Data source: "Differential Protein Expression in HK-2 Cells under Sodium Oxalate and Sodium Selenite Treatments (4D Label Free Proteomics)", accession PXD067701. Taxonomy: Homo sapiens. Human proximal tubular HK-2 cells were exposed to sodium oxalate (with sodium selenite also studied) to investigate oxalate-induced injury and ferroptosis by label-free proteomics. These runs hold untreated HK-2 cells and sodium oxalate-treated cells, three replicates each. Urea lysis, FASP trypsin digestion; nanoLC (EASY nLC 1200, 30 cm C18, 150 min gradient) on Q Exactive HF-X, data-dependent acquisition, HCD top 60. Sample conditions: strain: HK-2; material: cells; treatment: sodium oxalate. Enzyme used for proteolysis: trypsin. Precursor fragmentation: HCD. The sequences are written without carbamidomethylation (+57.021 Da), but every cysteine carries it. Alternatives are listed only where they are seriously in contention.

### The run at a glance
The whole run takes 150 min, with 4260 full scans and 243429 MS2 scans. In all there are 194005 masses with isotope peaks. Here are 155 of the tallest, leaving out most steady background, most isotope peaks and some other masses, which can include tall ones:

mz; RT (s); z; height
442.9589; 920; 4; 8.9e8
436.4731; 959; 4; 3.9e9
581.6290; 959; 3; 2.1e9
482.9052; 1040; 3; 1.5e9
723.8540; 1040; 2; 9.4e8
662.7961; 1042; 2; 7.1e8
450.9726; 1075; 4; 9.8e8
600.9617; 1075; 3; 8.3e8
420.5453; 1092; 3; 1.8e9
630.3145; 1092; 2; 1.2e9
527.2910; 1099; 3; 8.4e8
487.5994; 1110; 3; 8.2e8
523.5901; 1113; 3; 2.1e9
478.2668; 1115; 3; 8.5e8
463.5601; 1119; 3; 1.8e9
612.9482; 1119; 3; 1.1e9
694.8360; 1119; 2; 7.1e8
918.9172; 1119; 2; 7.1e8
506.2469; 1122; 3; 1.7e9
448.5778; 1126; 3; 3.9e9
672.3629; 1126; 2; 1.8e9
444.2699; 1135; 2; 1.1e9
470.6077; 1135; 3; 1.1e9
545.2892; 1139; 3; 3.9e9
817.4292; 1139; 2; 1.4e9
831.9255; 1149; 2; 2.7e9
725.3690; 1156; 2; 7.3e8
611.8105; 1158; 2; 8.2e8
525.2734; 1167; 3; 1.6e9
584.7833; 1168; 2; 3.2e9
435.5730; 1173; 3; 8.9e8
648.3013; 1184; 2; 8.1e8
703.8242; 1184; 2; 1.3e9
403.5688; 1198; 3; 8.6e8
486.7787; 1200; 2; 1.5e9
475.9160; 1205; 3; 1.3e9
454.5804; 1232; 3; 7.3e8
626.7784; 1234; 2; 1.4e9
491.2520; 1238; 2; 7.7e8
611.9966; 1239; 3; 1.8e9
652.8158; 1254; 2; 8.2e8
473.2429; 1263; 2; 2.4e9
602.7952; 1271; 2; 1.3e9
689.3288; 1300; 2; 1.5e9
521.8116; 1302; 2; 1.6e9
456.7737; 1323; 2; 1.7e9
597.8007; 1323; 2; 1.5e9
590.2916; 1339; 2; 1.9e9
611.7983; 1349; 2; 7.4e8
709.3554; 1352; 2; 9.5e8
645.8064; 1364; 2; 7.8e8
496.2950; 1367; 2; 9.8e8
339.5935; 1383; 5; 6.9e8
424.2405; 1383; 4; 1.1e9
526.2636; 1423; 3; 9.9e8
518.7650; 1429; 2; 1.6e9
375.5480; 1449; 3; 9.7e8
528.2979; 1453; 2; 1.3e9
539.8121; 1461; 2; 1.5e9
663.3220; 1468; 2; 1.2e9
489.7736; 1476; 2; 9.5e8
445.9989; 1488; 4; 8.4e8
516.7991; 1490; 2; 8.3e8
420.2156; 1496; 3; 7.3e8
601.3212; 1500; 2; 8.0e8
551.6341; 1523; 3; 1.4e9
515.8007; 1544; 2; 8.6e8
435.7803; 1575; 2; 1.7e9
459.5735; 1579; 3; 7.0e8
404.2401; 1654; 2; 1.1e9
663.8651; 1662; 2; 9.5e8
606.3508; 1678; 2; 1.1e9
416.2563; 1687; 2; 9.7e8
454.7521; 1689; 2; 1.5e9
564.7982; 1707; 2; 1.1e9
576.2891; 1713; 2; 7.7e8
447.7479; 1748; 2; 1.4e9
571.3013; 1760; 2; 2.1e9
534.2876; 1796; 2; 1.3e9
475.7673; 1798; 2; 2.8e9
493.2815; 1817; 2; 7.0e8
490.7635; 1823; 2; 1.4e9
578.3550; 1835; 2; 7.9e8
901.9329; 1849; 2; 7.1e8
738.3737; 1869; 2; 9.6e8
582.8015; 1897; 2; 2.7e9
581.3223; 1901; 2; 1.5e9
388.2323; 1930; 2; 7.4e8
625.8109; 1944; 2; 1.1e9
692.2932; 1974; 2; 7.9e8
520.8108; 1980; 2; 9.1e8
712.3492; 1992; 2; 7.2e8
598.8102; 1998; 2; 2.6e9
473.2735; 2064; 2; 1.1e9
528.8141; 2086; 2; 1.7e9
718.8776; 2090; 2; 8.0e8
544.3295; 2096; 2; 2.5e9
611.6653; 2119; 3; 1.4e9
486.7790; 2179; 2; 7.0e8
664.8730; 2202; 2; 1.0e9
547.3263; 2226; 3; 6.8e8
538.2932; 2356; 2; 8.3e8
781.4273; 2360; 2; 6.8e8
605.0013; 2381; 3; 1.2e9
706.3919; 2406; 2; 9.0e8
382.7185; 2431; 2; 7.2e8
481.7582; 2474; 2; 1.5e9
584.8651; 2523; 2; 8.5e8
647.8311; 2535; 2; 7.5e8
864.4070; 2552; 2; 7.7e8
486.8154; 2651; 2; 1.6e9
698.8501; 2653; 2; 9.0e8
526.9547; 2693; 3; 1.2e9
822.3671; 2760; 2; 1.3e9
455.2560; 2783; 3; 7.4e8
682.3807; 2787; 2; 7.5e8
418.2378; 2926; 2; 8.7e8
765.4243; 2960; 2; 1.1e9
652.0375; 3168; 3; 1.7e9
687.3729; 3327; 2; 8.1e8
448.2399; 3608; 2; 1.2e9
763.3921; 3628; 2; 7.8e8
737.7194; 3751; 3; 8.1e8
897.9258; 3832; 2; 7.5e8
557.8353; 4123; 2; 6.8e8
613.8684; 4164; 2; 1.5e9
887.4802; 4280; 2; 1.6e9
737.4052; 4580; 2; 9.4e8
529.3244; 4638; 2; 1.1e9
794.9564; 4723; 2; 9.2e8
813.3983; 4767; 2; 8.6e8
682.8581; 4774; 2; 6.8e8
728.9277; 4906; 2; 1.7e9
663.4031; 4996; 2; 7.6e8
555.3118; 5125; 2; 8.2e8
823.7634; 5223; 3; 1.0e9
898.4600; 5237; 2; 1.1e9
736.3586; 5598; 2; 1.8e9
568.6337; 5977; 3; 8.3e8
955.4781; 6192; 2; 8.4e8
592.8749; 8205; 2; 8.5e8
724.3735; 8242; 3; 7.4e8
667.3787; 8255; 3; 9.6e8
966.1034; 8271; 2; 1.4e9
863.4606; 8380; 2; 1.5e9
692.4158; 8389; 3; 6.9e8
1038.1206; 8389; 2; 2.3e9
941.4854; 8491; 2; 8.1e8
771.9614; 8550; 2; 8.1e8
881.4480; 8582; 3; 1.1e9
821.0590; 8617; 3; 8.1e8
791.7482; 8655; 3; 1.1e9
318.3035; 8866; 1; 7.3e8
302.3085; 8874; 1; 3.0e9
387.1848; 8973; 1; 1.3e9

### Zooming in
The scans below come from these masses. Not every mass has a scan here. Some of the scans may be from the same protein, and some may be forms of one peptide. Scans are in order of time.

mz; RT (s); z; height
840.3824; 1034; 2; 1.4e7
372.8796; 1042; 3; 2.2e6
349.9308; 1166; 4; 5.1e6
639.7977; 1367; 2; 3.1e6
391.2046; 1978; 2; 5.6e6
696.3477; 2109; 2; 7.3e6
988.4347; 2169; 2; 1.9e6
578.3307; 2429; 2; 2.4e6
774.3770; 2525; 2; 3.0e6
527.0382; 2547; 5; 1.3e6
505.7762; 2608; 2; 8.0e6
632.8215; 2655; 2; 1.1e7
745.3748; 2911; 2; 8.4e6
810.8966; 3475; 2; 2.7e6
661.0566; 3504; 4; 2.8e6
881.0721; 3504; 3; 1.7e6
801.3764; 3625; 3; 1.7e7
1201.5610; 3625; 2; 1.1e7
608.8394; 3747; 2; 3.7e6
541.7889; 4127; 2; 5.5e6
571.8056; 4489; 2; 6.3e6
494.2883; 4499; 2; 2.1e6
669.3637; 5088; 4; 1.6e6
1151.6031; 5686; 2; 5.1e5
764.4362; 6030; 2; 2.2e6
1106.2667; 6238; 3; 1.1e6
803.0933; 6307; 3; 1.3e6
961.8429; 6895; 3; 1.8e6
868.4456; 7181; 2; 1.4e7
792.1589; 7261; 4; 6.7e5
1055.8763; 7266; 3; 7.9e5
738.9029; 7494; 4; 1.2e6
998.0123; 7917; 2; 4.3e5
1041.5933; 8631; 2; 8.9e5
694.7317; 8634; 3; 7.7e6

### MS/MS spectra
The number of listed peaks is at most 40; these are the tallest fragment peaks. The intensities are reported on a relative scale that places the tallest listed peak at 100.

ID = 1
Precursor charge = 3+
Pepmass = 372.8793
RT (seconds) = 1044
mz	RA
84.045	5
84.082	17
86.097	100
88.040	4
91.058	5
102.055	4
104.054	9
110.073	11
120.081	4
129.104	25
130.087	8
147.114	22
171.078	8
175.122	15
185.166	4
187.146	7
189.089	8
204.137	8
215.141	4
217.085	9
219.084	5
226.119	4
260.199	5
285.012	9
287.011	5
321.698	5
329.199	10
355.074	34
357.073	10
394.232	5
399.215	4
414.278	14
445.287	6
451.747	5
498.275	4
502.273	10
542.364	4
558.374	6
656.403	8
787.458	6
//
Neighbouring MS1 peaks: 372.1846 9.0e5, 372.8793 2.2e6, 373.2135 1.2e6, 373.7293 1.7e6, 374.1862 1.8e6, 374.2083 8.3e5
First choice: no reliable match

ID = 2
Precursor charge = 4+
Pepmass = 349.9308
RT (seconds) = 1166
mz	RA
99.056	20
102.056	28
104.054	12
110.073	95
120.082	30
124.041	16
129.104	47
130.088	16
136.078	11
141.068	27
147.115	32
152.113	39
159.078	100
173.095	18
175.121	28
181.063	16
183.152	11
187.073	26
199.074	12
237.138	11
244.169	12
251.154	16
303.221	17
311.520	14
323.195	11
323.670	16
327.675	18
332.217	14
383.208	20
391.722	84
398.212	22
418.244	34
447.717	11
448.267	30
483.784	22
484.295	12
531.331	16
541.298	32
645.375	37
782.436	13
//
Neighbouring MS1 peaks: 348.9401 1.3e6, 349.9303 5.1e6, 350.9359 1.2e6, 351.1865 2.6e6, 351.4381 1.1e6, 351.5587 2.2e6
First choice: DAEDALHNLDRK
Match confidence: 0.99
Source protein: Serine/arginine-rich splicing factor 10 (SRSF10, O75494)
Fragment annotation: Imm-E (102.056); Imm-H (110.073); y1-H2O (129.104); y1-NH3 (130.088); y1 (147.115); y2 2+ (152.113); a2 (159.078); b2 (187.073); internal LH (251.154); y5 2+ (323.195); y6-NH3 2+ (383.208); y6 2+ (391.722); y3 (418.244); y7 2+ (448.267); y8 2+ (483.784); y4 (531.331); y9 2+ (541.298); y5 (645.375); y6 (782.436)

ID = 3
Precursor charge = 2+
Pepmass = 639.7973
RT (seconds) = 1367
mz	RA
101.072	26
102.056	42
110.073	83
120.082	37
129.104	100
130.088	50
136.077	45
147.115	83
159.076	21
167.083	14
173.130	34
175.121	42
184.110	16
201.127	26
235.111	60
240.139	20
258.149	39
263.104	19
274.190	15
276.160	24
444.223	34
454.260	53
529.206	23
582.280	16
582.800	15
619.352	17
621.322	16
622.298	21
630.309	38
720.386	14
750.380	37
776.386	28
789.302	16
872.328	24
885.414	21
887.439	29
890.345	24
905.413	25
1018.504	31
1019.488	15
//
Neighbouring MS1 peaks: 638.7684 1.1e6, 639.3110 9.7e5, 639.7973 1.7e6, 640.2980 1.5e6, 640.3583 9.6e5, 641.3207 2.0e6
First choice: DFEHMETIEK
Match confidence: 0.99
Source protein: Zinc finger CCCH-type antiviral protein 1 (ZC3HAV1, Q7Z2W4)
Fragment annotation: Imm-E (102.056); Imm-H (110.073); Imm-F (120.082); y1-H2O (129.104); y1-NH3 (130.088); y1 (147.115); a2 (235.111); y2-H2O (258.149); b2 (263.104); y2 (276.160); y7 2+ (444.223); b4 (529.206); y9 2+ (582.280); y6 (750.380); b6 (789.302); b7-H2O (872.328); y7 (887.439); b7 (890.345)

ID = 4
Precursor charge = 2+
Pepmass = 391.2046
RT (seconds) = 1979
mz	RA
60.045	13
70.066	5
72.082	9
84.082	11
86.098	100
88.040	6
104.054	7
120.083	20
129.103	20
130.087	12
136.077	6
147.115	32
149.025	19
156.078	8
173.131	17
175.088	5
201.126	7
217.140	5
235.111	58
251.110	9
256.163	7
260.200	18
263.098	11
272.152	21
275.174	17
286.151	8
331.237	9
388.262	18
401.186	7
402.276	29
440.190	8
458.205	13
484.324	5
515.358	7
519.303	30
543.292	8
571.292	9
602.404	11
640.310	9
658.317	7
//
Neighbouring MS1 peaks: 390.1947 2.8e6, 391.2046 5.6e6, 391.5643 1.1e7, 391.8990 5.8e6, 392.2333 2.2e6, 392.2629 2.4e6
First choice: DFMLGAK
Match confidence: 0.98
Source protein: Spermine synthase (SMS, P52788)
Fragment annotation: Imm-K-NH3 (84.082); Imm-L/I (86.098); a1 (88.040); Imm-M (104.054); Imm-F (120.083); y1-H2O (129.103); y1-NH3 (130.087); y1 (147.115); y2-NH3 (201.126); a2 (235.111); y3 (275.174); y4 (388.262); y5 (519.303)

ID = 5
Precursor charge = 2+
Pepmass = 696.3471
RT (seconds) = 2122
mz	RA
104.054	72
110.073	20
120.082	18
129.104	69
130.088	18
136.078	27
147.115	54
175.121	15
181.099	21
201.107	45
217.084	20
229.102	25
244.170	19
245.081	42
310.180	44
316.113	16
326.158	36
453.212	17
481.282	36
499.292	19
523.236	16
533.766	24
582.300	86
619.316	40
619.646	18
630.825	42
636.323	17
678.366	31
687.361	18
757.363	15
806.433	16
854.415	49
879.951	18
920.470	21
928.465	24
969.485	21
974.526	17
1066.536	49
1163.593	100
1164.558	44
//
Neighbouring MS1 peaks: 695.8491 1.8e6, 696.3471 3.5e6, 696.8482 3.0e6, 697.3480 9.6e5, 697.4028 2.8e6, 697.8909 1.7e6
First choice: MPPPGGYGPIDYK
Match confidence: 0.99
Source protein: NADH dehydrogenase [ubiquinone] 1 alpha subcomplex subunit 13 (NDUFA13, Q9P0J0)
Fragment annotation: Imm-M (104.054); y1-H2O (129.104); y1-NH3 (130.088); Imm-Y (136.078); y1 (147.115); a2 (201.107); b2 (229.102); y2 (310.180); b3 (326.158); y10 2+ (533.766); y11 2+ (582.300); y12 2+ (630.825); y9 (969.485); y10 (1066.536); y11 (1163.593)

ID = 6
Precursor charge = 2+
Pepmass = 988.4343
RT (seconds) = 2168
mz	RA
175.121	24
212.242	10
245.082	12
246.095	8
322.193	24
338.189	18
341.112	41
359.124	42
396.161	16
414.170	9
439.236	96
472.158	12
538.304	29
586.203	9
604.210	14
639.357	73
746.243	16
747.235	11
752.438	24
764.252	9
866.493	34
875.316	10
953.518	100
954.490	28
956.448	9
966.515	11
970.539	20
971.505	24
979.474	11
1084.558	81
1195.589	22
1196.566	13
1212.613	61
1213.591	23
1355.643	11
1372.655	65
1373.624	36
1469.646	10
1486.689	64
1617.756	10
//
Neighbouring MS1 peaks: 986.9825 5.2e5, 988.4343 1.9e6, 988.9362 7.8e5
First choice: EDNMNCQMSNITVTYR
Match confidence: 0.99
Source protein: Small nuclear ribonucleoprotein Sm D3 (SNRPD3, P62318)
Fragment annotation: y1 (175.121); b2 (245.082); internal NM (246.095); y2 (338.189); b3-H2O (341.112); b3 (359.124); y3 (439.236); b4-H2O (472.158); y4 (538.304); b5-H2O (586.203); b5 (604.210); y5 (639.357); y6 (752.438); b6 (764.252); y7 (866.493); y8 (953.518); y9 (1084.558); y10-NH3 (1195.589); y10 (1212.613); y11 (1372.655); y12 (1486.689); y13 (1617.756)

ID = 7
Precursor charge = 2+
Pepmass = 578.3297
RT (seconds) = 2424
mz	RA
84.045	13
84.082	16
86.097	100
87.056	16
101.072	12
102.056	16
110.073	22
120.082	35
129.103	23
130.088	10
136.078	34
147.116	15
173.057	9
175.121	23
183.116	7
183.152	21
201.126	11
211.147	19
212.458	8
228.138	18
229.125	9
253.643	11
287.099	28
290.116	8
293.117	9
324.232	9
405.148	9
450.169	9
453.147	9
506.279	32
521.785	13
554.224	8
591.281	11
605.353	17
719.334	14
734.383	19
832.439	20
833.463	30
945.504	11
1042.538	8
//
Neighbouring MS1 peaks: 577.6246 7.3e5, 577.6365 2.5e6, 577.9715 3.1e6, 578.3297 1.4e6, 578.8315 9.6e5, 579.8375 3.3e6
First choice: LPLLQAETDR
Match confidence: 0.99
Source protein: NADH dehydrogenase [ubiquinone] 1 alpha subcomplex subunit 13 (NDUFA13, Q9P0J0)
Fragment annotation: Imm-E-H2O (84.045); Imm-L/I (86.097); Imm-Q (101.072); Imm-E (102.056); y1 (175.121); a2 (183.152); b2 (211.147); b3 (324.232); y9 2+ (521.785); y5 (591.281); y6 (719.334); y7 (832.439); y8 (945.504)

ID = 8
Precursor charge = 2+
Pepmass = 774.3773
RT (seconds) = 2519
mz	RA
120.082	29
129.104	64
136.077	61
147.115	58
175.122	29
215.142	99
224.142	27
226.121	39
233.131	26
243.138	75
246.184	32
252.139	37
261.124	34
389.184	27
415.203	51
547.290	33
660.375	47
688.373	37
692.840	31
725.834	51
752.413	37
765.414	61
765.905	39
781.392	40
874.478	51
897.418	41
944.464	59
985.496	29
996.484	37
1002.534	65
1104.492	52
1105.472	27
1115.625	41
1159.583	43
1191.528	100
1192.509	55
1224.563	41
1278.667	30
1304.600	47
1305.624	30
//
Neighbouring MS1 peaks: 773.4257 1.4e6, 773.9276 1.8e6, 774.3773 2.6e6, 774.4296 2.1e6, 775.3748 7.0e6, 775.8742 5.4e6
First choice: YPQYVIEYTEDK
Match confidence: 0.99
Source protein: Zinc finger CCCH-type antiviral protein 1 (ZC3HAV1, Q7Z2W4)
Fragment annotation: y1-H2O (129.104); Imm-Y (136.077); y1 (147.115); a2 (233.131); b2 (261.124); b3 (389.184); y11 2+ (692.840); y7 (897.418); y8 (996.484)

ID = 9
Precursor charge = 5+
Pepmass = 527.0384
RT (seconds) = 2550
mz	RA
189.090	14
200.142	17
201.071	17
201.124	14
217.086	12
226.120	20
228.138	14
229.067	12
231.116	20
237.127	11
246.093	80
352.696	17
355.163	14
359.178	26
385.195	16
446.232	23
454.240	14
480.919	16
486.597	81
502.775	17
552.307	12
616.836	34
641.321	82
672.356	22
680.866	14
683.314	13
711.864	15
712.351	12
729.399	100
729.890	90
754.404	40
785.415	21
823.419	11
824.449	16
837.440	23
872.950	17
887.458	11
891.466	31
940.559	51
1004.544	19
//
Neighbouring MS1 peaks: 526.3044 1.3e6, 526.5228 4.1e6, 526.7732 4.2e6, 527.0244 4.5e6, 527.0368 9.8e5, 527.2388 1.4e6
First choice: EFFCPEHSECICHICLVEHK
Match confidence: 0.60
Source protein: E3 ubiquitin/ISG15 ligase TRIM25 (TRIM25, Q14258), if the peptide is right
Fragment annotation: y16 3+ (683.314)

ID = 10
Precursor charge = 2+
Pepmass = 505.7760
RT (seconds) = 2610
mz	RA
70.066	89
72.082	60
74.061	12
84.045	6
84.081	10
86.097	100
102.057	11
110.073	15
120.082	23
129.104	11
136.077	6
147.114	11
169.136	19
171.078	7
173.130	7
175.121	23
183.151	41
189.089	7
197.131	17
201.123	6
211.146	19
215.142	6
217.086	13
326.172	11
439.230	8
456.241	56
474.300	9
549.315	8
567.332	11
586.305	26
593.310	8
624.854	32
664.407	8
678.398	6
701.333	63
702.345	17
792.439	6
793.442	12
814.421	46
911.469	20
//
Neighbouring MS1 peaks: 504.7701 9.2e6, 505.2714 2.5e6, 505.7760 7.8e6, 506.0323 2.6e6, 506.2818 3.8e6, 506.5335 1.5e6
First choice: VPLDFYTR
Match confidence: 0.99
Source protein: Serine/arginine-rich splicing factor 10 (SRSF10, O75494)
Fragment annotation: Imm-P (70.066); Imm-V (72.082); Imm-T (74.061); Imm-L/I (86.097); Imm-F (120.082); Imm-Y (136.077); a2 (169.136); y1 (175.121); internal PL-CO (183.151); b2 (197.131); internal PL (211.146); internal PLD (326.172); y3 (439.230); y7 2+ (456.241); y4 (586.305); y5 (701.333); y6 (814.421); y7 (911.469)

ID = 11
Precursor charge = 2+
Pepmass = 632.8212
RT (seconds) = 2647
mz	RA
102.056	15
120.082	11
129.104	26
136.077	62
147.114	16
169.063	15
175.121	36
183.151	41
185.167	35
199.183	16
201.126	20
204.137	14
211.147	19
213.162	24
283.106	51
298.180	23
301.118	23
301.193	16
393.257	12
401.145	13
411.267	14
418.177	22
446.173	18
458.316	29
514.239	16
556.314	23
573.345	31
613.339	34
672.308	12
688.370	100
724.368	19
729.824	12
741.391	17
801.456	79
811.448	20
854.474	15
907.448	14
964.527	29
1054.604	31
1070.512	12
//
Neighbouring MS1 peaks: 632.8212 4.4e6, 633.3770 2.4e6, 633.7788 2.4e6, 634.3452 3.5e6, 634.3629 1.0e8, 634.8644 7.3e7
First choice: EGNYLDDALVR
Match confidence: 0.99
Source protein: Annexin A4 (ANXA4, P09525)
Fragment annotation: a1 (102.056); Imm-Y (136.077); b2-H2O (169.063); y1 (175.121); internal LV-CO (185.167); internal LV (213.162); b3-H2O (283.106); b3 (301.118); b4-H2O (446.173); y4 (458.316); y5-NH3 (556.314); y5 (573.345); y6 (688.370); y7 (801.456); y8 (964.527)

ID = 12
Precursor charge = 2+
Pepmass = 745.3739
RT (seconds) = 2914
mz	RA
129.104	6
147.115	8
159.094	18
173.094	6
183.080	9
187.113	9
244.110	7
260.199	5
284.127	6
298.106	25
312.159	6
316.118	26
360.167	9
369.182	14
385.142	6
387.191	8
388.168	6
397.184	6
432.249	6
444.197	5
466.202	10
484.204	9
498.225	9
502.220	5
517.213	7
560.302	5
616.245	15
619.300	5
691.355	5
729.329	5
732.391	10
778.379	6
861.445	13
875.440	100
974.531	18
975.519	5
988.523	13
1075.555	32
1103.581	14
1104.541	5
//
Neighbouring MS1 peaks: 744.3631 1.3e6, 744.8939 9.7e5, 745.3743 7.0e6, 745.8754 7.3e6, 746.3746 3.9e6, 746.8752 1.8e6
First choice: EADVSLPSMQGDLK
Match confidence: 0.99
Source protein: Protein AHNAK2 (AHNAK2, Q8IVF2)
Fragment annotation: y1-H2O (129.104); y1 (147.115); a2 (173.094); b2-H2O (183.080); y2 (260.199); b3-H2O (298.106); b3 (316.118); y4 (432.249); internal PSMQ (444.197); b5-H2O (484.204); b5 (502.220); y5 (560.302); internal PSMQGD (616.245); y6 (691.355); y7 (778.379); y8 (875.440); y9 (988.523); y10 (1075.555)

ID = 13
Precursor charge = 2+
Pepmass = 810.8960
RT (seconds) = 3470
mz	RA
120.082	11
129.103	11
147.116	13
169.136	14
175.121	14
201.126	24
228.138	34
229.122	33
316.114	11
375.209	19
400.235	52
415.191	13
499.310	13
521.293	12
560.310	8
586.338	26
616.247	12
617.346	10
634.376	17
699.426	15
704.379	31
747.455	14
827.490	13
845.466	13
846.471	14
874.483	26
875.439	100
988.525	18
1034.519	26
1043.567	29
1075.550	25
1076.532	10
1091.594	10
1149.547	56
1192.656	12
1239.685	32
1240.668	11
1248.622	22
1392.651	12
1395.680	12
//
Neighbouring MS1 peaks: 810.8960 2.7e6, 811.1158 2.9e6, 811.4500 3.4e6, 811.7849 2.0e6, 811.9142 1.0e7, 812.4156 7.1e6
First choice: VEADMSLPSMQGDLK
Match confidence: 0.90
Source protein: Protein AHNAK2 (AHNAK2, Q8IVF2)
Fragment annotation: y1-H2O (129.103); y1 (147.116); a2 (201.126); b2 (229.122); b4 (415.191); y5 (560.310); internal PSMQGD (616.247); y8 (875.439); y9 (988.525); y10 (1075.550); y13 (1392.651)

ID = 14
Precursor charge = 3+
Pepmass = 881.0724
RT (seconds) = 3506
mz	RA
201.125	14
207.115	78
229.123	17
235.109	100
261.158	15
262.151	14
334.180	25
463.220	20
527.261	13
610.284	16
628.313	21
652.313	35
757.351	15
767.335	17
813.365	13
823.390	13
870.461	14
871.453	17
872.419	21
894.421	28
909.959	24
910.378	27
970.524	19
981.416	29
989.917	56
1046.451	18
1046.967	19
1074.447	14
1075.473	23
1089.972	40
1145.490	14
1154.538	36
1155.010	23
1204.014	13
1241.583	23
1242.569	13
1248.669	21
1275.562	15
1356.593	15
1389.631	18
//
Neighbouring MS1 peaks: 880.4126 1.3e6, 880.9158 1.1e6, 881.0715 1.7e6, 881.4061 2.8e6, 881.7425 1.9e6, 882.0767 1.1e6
First choice: AYVESICSNNFDSFLHETHENK
Match confidence: 0.99
Source protein: Zinc finger CCCH-type antiviral protein 1 (ZC3HAV1, Q7Z2W4)
Fragment annotation: internal SI (201.125); a2 (207.115); b2 (235.109); y2 (261.158); b3 (334.180); b4 (463.220); y4 (527.261); y5-H2O (610.284); y5 (628.313); y6 (757.351); y7 (894.421); y16-NH3 2+ (981.416); y16 2+ (989.917); y17 2+ (1046.451); y18 2+ (1089.972); y19-H2O 2+ (1145.490); y9 (1154.538); y20 2+ (1204.014); y10 (1241.583); y11 (1356.593)

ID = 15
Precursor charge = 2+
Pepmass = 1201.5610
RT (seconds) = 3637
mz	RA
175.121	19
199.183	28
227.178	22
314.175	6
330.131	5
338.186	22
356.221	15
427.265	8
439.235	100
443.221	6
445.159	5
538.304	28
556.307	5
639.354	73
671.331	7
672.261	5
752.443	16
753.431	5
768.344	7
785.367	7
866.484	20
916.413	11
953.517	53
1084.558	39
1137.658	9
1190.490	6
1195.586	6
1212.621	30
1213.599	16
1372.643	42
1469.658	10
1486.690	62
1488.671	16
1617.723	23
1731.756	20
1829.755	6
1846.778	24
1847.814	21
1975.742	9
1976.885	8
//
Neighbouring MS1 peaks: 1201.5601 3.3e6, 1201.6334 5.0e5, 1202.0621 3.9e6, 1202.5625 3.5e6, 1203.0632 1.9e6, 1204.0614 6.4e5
Compared with scan 6, the neutral mass is about 426.25 Da heavier. The peaks in common include that scan's y6, y7, y8, y9, y10, y11, y12 and y13. Moved by the same mass: scan 6's b2 to 671.331 (b6 here), b3 to 785.367 (b7 here), b6 to 1190.490 (b10 here).
First choice: LIEAEDNMNCQMSNITVTYR
Match confidence: 0.99
Source protein: Small nuclear ribonucleoprotein Sm D3 (SNRPD3, P62318)
Fragment annotation: y1 (175.121); a2 (199.183); b2 (227.178); internal IEA (314.175); internal EAE (330.131); y2 (338.186); b3 (356.221); b4 (427.265); y3 (439.235); internal IEAE (443.221); internal EAED (445.159); y4 (538.304); b5 (556.307); y5 (639.354); b6 (671.331); y6 (752.443); b7-NH3 (768.344); b7 (785.367); y7 (866.484); b8 (916.413); y8 (953.517); y9 (1084.558); b10 (1190.490); y10-NH3 (1195.586); y10 (1212.621); y11 (1372.643); y12-NH3 (1469.658); y12 (1486.690); y13 (1617.723); y14 (1731.756); y15-NH3 (1829.755); y15 (1846.778)

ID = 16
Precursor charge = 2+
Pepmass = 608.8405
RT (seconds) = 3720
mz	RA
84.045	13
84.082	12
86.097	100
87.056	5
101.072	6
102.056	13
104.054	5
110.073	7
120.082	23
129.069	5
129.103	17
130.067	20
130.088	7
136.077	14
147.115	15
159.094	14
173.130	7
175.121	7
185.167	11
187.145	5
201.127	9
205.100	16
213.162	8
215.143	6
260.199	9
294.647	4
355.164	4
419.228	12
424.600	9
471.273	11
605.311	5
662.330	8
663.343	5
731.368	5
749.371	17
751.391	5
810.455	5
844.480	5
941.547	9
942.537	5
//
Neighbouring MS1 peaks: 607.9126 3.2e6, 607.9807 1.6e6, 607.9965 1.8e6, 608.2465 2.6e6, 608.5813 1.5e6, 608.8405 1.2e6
First choice: FGAPEQLVDLK
Match confidence: 0.99
Source protein: E3 ubiquitin/ISG15 ligase TRIM25 (TRIM25, Q14258)
Fragment annotation: Imm-E-H2O (84.045); Imm-K-NH3 (84.082); Imm-L/I (86.097); Imm-Q (101.072); Imm-E (102.056); Imm-F (120.082); internal GA (129.069); y1-H2O (129.103); y1-NH3 (130.088); y1 (147.115); internal LV-CO (185.167); b2 (205.100); internal LV (213.162); y2 (260.199); internal PEQ (355.164); y8 2+ (471.273); y7 (844.480); y8 (941.547)

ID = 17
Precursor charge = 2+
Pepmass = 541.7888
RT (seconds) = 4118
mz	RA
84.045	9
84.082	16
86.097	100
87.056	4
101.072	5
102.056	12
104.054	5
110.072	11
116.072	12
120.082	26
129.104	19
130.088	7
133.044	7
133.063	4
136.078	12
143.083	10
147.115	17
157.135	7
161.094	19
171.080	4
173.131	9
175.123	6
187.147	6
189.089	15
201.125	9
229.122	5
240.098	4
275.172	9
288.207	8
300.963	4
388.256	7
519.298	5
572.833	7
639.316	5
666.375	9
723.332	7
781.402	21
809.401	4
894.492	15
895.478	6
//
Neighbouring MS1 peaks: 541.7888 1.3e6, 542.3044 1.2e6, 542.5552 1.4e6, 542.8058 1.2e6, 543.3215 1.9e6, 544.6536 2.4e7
Against scan 4, this peptide measures about 301.17 Da heavier. Recurring here: that scan's y1, y3, y4 and y5.
First choice: STLDFMLGAK
Match confidence: 0.99
Source protein: Spermine synthase (SMS, P52788)
Fragment annotation: Imm-K-NH3 (84.082); Imm-L/I (86.097); Imm-M (104.054); Imm-F (120.082); y1-H2O (129.104); y1-NH3 (130.088); y1 (147.115); a2 (161.094); b2-H2O (171.080); b2 (189.089); y2-NH3 (201.125); internal LD (229.122); y3 (275.172); y4 (388.256); y5 (519.298); y6 (666.375); y7 (781.402); y8 (894.492)

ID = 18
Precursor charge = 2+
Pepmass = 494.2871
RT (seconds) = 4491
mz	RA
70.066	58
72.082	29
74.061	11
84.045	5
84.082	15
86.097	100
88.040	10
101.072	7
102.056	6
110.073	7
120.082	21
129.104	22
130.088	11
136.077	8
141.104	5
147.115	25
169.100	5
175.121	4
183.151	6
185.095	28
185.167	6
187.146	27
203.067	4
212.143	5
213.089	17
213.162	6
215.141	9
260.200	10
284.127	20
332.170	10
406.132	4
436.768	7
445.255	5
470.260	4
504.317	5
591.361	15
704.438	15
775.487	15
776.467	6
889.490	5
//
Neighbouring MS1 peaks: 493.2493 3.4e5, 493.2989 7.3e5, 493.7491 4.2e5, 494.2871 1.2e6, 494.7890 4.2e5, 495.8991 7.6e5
First choice: DPALSMLIK
Match confidence: 0.99
Source protein: ESF1 homolog (ESF1, Q9H501)
Fragment annotation: Imm-P (70.066); Imm-K-NH3 (84.082); Imm-L/I (86.097); a1 (88.040); y1-H2O (129.104); y1-NH3 (130.088); internal PA-CO (141.104); y1 (147.115); internal PA (169.100); a2 (185.095); b2 (213.089); y2 (260.200); b3 (284.127); internal LSM (332.170); y8 2+ (436.768); internal LSML (445.255); y4 (504.317); y5 (591.361); y6 (704.438); y7 (775.487)

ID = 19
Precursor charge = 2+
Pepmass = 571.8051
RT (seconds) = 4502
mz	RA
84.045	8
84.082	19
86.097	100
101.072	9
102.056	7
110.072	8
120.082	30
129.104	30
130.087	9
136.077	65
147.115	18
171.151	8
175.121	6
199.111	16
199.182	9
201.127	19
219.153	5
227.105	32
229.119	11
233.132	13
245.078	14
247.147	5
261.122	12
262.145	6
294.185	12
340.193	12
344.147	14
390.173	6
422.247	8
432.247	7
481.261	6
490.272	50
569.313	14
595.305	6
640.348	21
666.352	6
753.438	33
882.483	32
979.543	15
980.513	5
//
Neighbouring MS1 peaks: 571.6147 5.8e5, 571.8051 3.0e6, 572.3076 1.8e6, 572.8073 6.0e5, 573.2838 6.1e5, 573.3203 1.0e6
First choice: YPELAFQFK
Match confidence: 0.99
Source protein: Protein XRP2 (RP2, O75695)
Fragment annotation: Imm-E-H2O (84.045); Imm-K-NH3 (84.082); Imm-L/I (86.097); Imm-Q (101.072); Imm-E (102.056); Imm-F (120.082); y1-H2O (129.104); y1-NH3 (130.087); Imm-Y (136.077); y1 (147.115); internal PE-CO (199.111); internal PE (227.105); a2 (233.132); b2 (261.122); y2 (294.185); internal PEL (340.193); b3 (390.173); y3 (422.247); y8-H2O 2+ (481.261); y8 2+ (490.272); y4 (569.313); y5 (640.348); y6 (753.438); y7 (882.483); y8 (979.543)

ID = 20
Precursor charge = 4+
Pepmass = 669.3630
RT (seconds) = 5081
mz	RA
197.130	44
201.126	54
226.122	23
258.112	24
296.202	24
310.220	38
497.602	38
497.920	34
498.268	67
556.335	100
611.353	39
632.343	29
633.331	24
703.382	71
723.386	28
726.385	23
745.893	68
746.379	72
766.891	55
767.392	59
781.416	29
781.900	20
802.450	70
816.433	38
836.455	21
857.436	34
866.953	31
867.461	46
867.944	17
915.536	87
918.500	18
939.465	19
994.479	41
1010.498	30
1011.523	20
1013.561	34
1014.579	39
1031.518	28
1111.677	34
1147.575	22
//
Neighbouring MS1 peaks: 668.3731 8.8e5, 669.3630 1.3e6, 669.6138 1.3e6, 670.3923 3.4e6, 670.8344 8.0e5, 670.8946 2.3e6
First choice: LSLVLDKDEVAPQSAIHMDLPPER at M+1
Match confidence: 0.85
Source protein: Protein AHNAK2 (AHNAK2, Q8IVF2)
Fragment annotation: b2 (201.126); b3-H2O (296.202); y4 (498.268); y5 (611.353); b12-NH3 2+ (632.343); y11 2+ (633.331); y6 (726.385); y13 2+ (745.893); y14 2+ (781.416); y7 (857.436); y8 (994.479); b9 (1013.561)

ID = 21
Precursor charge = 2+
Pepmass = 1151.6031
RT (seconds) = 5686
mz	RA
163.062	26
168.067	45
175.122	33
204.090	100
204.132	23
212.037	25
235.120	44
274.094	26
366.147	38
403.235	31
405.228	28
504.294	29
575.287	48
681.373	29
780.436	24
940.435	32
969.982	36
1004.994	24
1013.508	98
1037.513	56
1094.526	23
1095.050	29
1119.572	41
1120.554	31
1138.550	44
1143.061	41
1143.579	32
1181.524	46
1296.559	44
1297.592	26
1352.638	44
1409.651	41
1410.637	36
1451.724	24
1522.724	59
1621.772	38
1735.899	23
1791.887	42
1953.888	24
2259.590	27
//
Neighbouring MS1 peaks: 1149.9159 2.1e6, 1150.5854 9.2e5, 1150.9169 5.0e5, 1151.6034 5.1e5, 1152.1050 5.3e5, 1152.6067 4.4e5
First choice: IYPHGLVLLDLQSYDGDAQGK
Match confidence: 0.99
Source protein: Spermine synthase (SMS, P52788)
Fragment annotation: y2 (204.132); y4 (403.235); y6 (575.287); b6 (681.373); b7 (780.436); y19-NH3 2+ (1004.994); y19 2+ (1013.508); y20 2+ (1095.050); p-NH3 2+ (1143.061); y11 (1181.524); y12 (1296.559); y13 (1409.651); y14 (1522.724); y15 (1621.772); y17 (1791.887)

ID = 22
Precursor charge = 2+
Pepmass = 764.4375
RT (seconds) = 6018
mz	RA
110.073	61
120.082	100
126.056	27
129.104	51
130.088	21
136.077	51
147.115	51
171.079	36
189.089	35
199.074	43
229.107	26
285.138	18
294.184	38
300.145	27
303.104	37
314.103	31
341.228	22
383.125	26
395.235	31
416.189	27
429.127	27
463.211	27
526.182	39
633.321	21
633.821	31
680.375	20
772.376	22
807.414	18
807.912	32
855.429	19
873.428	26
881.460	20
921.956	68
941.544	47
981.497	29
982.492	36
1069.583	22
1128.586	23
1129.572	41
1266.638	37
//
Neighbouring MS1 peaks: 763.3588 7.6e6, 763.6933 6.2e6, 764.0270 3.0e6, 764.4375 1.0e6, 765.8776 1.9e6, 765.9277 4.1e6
First choice: LPTFGAPEQLVDLK
Match confidence: 0.60
Source protein: E3 ubiquitin/ISG15 ligase TRIM25 (TRIM25, Q14258), if the peptide is right
Fragment annotation: Imm-F (120.082); y1-H2O (129.104); y1-NH3 (130.088); y1 (147.115); b3-H2O (294.184); y8 (941.544); y10 (1069.583)

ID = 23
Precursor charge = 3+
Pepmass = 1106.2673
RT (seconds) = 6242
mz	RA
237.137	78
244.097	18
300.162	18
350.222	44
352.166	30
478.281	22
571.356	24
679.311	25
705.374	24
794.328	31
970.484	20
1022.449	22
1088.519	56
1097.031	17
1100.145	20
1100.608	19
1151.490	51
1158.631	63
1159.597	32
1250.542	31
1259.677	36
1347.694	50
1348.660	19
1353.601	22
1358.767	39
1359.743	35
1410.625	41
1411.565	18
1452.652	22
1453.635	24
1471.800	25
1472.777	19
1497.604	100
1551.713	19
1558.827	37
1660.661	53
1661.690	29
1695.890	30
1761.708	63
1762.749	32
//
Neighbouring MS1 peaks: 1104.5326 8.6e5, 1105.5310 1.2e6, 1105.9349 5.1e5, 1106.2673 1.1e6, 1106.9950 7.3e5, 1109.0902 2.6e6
First choice: VHIQGAQVESQEVTIHSIVTPEFVDLSVPR at M+2
Match confidence: 0.90
Source protein: Protein AHNAK2 (AHNAK2, Q8IVF2)
Fragment annotation: b2 (237.137); b3 (350.222); b4 (478.281); y5 (571.356); b18-NH3 2+ (970.484); y10 (1158.631); b11-H2O (1159.597); y11 (1259.677); y12 (1358.767); y13 (1471.800); b27 2+ (1472.777); y14 (1558.827); y15 (1695.890)

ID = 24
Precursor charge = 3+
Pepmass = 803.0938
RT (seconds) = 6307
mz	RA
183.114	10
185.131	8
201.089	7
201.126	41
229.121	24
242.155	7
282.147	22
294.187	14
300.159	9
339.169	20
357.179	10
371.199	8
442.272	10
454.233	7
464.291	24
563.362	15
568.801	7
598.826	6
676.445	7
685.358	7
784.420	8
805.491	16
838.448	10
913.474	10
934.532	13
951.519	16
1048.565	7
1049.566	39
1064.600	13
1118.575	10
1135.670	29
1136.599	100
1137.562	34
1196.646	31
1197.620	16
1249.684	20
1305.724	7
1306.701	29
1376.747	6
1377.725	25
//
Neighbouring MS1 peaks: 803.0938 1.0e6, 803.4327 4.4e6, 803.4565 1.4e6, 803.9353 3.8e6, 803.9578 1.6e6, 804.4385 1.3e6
First choice: AEVTAPDVEVSLPSVEVDVQAPR
Match confidence: 0.90
Source protein: Protein AHNAK2 (AHNAK2, Q8IVF2)
Fragment annotation: b2 (201.089); b3-H2O (282.147); b3 (300.159); b5-H2O (454.233); y11 2+ (598.826); y6 (685.358); y7 (784.420); y8 (913.474); y11 (1196.646); b14-H2O (1377.725)

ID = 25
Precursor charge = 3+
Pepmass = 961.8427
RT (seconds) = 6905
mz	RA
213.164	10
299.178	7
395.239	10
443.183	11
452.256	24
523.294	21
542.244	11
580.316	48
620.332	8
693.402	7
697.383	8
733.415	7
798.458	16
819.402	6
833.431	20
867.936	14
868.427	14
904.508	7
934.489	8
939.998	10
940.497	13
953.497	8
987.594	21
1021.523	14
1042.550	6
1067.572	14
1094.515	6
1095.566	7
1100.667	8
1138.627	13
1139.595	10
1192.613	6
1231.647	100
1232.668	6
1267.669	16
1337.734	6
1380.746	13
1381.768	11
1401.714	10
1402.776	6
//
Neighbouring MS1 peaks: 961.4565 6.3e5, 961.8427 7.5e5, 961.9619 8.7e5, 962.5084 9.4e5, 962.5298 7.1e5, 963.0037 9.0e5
First choice: DSSPLCMAGVHAGVVSNTLGGQISVVISK
Match confidence: 0.60
Source protein: Discoidin, CUB and LCCL domain-containing protein 2 (DCBLD2, Q96PD2), if the peptide is right
Fragment annotation: y10 (987.594); y11 (1100.667); y24 2+ (1192.613); y14 (1402.776)

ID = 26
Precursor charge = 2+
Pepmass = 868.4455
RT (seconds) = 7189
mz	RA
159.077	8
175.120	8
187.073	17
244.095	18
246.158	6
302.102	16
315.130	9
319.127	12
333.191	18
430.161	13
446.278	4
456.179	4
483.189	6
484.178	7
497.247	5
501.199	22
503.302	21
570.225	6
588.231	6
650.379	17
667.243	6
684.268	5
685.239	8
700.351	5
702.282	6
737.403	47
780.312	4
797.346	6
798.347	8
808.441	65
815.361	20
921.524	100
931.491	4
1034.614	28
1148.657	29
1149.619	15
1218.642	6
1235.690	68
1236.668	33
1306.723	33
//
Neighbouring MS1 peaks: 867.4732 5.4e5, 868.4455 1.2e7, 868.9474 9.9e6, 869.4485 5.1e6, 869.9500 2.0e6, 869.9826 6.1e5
First choice: none found

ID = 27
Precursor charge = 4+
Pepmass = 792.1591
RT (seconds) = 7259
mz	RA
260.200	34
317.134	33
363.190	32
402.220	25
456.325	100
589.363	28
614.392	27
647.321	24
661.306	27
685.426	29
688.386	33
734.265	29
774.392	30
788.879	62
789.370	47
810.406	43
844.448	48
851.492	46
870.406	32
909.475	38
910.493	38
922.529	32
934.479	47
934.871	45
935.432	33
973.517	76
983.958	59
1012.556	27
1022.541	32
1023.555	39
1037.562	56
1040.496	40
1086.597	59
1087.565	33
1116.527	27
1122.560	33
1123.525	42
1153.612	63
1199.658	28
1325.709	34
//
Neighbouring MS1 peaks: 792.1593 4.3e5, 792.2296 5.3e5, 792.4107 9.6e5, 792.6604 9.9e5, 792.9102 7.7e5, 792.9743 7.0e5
First choice: KTCGDVLDNLKGDCYQVLIEDCIPVLK
Match confidence: 0.90
Source protein: Spermine synthase (SMS, P52788)
Fragment annotation: y2 (260.200); y4 (456.325); b6 (661.306); b7 (774.392); b14 2+ (788.879); y7 (844.448); b15 2+ (870.406); y8 (973.517); b17 2+ (983.958); b18 2+ (1040.496); y9 (1086.597); b10 (1116.527); y10 (1199.658)

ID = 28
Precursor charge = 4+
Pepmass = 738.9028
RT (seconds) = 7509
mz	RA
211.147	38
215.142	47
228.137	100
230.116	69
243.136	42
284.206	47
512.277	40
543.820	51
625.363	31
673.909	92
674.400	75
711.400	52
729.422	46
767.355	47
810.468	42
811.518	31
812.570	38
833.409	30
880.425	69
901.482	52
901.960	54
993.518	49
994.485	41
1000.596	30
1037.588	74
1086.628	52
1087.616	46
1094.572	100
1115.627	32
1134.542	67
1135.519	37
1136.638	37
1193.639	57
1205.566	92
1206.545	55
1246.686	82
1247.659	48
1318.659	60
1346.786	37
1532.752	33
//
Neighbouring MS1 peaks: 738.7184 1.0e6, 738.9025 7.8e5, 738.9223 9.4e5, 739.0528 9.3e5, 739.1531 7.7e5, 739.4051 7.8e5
First choice: EVTTVLQADSAEYAQPLVGGIVGTLHQR
Match confidence: 0.60
Source protein: Discoidin, CUB and LCCL domain-containing protein 2 (DCBLD2, Q96PD2), if the peptide is right
Fragment annotation: internal GGI (228.137); b5-H2O (512.277); y12 2+ (625.363); y13 2+ (673.909); y6 (711.400); y14-NH3 2+ (729.422); y7 (810.468); y10 (1037.588); y11 (1136.638); y13 (1346.786)

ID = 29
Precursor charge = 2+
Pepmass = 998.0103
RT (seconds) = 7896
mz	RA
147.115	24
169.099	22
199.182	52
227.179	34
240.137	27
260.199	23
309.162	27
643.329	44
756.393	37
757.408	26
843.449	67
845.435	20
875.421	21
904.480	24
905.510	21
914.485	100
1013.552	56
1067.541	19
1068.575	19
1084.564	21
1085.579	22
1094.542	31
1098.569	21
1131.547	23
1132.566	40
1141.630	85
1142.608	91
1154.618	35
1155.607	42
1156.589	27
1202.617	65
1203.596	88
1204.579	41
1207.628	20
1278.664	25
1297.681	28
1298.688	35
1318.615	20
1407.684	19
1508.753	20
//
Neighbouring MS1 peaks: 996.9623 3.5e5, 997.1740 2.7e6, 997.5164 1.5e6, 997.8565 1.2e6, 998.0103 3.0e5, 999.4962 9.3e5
First choice: CVNLTEALSLYEEQLGR
Match confidence: 0.85
Source protein: Spermine synthase (SMS, P52788)
Fragment annotation: y9 (1094.542); y10 (1207.628); y11 (1278.664); y13 (1508.753)

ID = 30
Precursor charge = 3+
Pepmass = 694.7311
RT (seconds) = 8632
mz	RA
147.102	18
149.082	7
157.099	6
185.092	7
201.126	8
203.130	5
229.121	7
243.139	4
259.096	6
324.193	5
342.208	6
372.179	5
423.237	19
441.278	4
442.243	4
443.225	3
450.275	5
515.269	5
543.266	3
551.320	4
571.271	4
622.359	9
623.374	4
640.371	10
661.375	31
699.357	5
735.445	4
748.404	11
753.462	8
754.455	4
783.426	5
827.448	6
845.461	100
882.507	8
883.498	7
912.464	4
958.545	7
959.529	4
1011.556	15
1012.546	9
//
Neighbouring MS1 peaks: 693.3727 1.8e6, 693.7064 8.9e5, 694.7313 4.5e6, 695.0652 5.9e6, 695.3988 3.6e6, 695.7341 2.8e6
First choice: EVLVQALEELLPSPNFGVK
Match confidence: 0.99
Source protein: Hepatocyte nuclear factor 1-beta (HNF1B, P35680)
Fragment annotation: internal GV (157.099); a2 (201.126); b2 (229.121); internal LE (243.139); internal EE (259.096); b3-H2O (324.193); b3 (342.208); internal LEE (372.179); y8 2+ (423.237); b4 (441.278); y4 (450.275); internal PNFGV (515.269); internal PSPNF (543.266); b5-H2O (551.320); b6-H2O (622.359); b6 (640.371); y6 (661.375); b7-H2O (735.445); y7 (748.404); b7 (753.462); y8-H2O (827.448); y8 (845.461); b8 (882.507); y9 (958.545); b9 (1011.556)

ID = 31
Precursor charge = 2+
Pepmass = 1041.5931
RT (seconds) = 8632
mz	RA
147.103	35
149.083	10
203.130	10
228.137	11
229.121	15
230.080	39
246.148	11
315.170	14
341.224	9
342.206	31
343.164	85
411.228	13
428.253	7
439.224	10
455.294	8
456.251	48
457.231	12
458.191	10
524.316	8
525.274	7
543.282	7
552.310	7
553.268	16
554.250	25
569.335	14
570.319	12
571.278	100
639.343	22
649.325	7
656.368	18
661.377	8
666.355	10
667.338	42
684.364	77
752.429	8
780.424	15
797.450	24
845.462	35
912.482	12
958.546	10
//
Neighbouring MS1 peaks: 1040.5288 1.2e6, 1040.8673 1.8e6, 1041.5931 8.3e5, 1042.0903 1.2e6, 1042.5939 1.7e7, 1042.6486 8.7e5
The same neutral mass as scan 30, in a different charge state and at about the same time. Shared peaks include scan 30's b2, b3, y6, y8 and y9.
First choice: EVLVQALEELLPSPNFGVK
Match confidence: 0.90
Source protein: Hepatocyte nuclear factor 1-beta (HNF1B, P35680)
Fragment annotation: b2 (229.121); b3 (342.206); b5-NH3 (552.310); b5 (569.335); y6 (661.377); y8 (845.462); y9 (958.546)

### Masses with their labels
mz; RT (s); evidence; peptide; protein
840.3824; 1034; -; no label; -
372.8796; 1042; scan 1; no label; -
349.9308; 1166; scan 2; DAEDALHNLDRK; SRSF10
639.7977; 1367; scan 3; DFEHMETIEK; ZC3HAV1
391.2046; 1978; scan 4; DFMLGAK; SMS
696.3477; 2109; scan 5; MPPPGGYGPIDYK; NDUFA13
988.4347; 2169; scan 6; EDNMNCQMSNITVTYR; SNRPD3
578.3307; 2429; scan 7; LPLLQAETDR; NDUFA13
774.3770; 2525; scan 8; YPQYVIEYTEDK; ZC3HAV1
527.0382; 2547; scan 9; EFFCPEHSECICHICLVEHK (uncertain); TRIM25, if the peptide is right
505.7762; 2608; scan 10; VPLDFYTR; SRSF10
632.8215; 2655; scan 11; EGNYLDDALVR; ANXA4
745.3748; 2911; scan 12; EADVSLPSMQGDLK; AHNAK2
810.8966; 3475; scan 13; VEADMSLPSMQGDLK; AHNAK2
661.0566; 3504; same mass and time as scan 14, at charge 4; AYVESICSNNFDSFLHETHENK; ZC3HAV1
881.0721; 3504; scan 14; AYVESICSNNFDSFLHETHENK; ZC3HAV1
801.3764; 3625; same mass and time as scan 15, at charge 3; LIEAEDNMNCQMSNITVTYR; SNRPD3
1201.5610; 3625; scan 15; LIEAEDNMNCQMSNITVTYR; SNRPD3
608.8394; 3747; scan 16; FGAPEQLVDLK; TRIM25
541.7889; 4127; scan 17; STLDFMLGAK; SMS
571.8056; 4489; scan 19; YPELAFQFK; RP2
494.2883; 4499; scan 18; DPALSMLIK; ESF1
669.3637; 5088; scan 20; LSLVLDKDEVAPQSAIHMDLPPER at M+1; AHNAK2
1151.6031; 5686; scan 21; IYPHGLVLLDLQSYDGDAQGK; SMS
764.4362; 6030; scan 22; LPTFGAPEQLVDLK (uncertain); TRIM25, if the peptide is right
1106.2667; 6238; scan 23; VHIQGAQVESQEVTIHSIVTPEFVDLSVPR at M+2; AHNAK2
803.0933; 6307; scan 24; AEVTAPDVEVSLPSVEVDVQAPR; AHNAK2
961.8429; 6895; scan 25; DSSPLCMAGVHAGVVSNTLGGQISVVISK (uncertain); DCBLD2, if the peptide is right
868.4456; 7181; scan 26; no label; -
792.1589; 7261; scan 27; KTCGDVLDNLKGDCYQVLIEDCIPVLK; SMS
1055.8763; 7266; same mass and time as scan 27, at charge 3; KTCGDVLDNLKGDCYQVLIEDCIPVLK; SMS
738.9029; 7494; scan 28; EVTTVLQADSAEYAQPLVGGIVGTLHQR (uncertain); DCBLD2, if the peptide is right
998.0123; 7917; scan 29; CVNLTEALSLYEEQLGR; SMS
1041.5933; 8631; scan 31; EVLVQALEELLPSPNFGVK; HNF1B
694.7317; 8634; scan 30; EVLVQALEELLPSPNFGVK; HNF1B

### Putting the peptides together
- Scans 2 and 10: 2 peptides of Serine/arginine-rich splicing factor 10 (SRSF10, O75494). These scans cover residues 41-48 and 63-74 of its 262 residues.
- Scans 3, 8 and 14: 3 peptides of Zinc finger CCCH-type antiviral protein 1 (ZC3HAV1, Q7Z2W4). These scans cover residues 548-557, 792-813 and 886-897 of its 902 residues.
- Scans 4, 17, 21, 27 and 29: 5 peptides of Spermine synthase (SMS, P52788). These scans cover residues 7-16, 63-83, 235-261 and 318-334 of its 366 residues.
- Scans 5 and 7: 2 peptides of NADH dehydrogenase [ubiquinone] 1 alpha subcomplex subunit 13 (NDUFA13, Q9P0J0). These scans cover residues 10-22 and 72-81 of its 144 residues.
- Scans 6 and 15: 2 peptides of Small nuclear ribonucleoprotein Sm D3 (SNRPD3, P62318). These scans cover residues 32-51 of its 126 residues.
- Scans 12, 13, 20, 23 and 24: 5 peptides of Protein AHNAK2 (AHNAK2, Q8IVF2). These scans cover residues 1194-1207, 1358-1372, 3755-3777, 4986-5009 and 5465-5494 of its 5795 residues.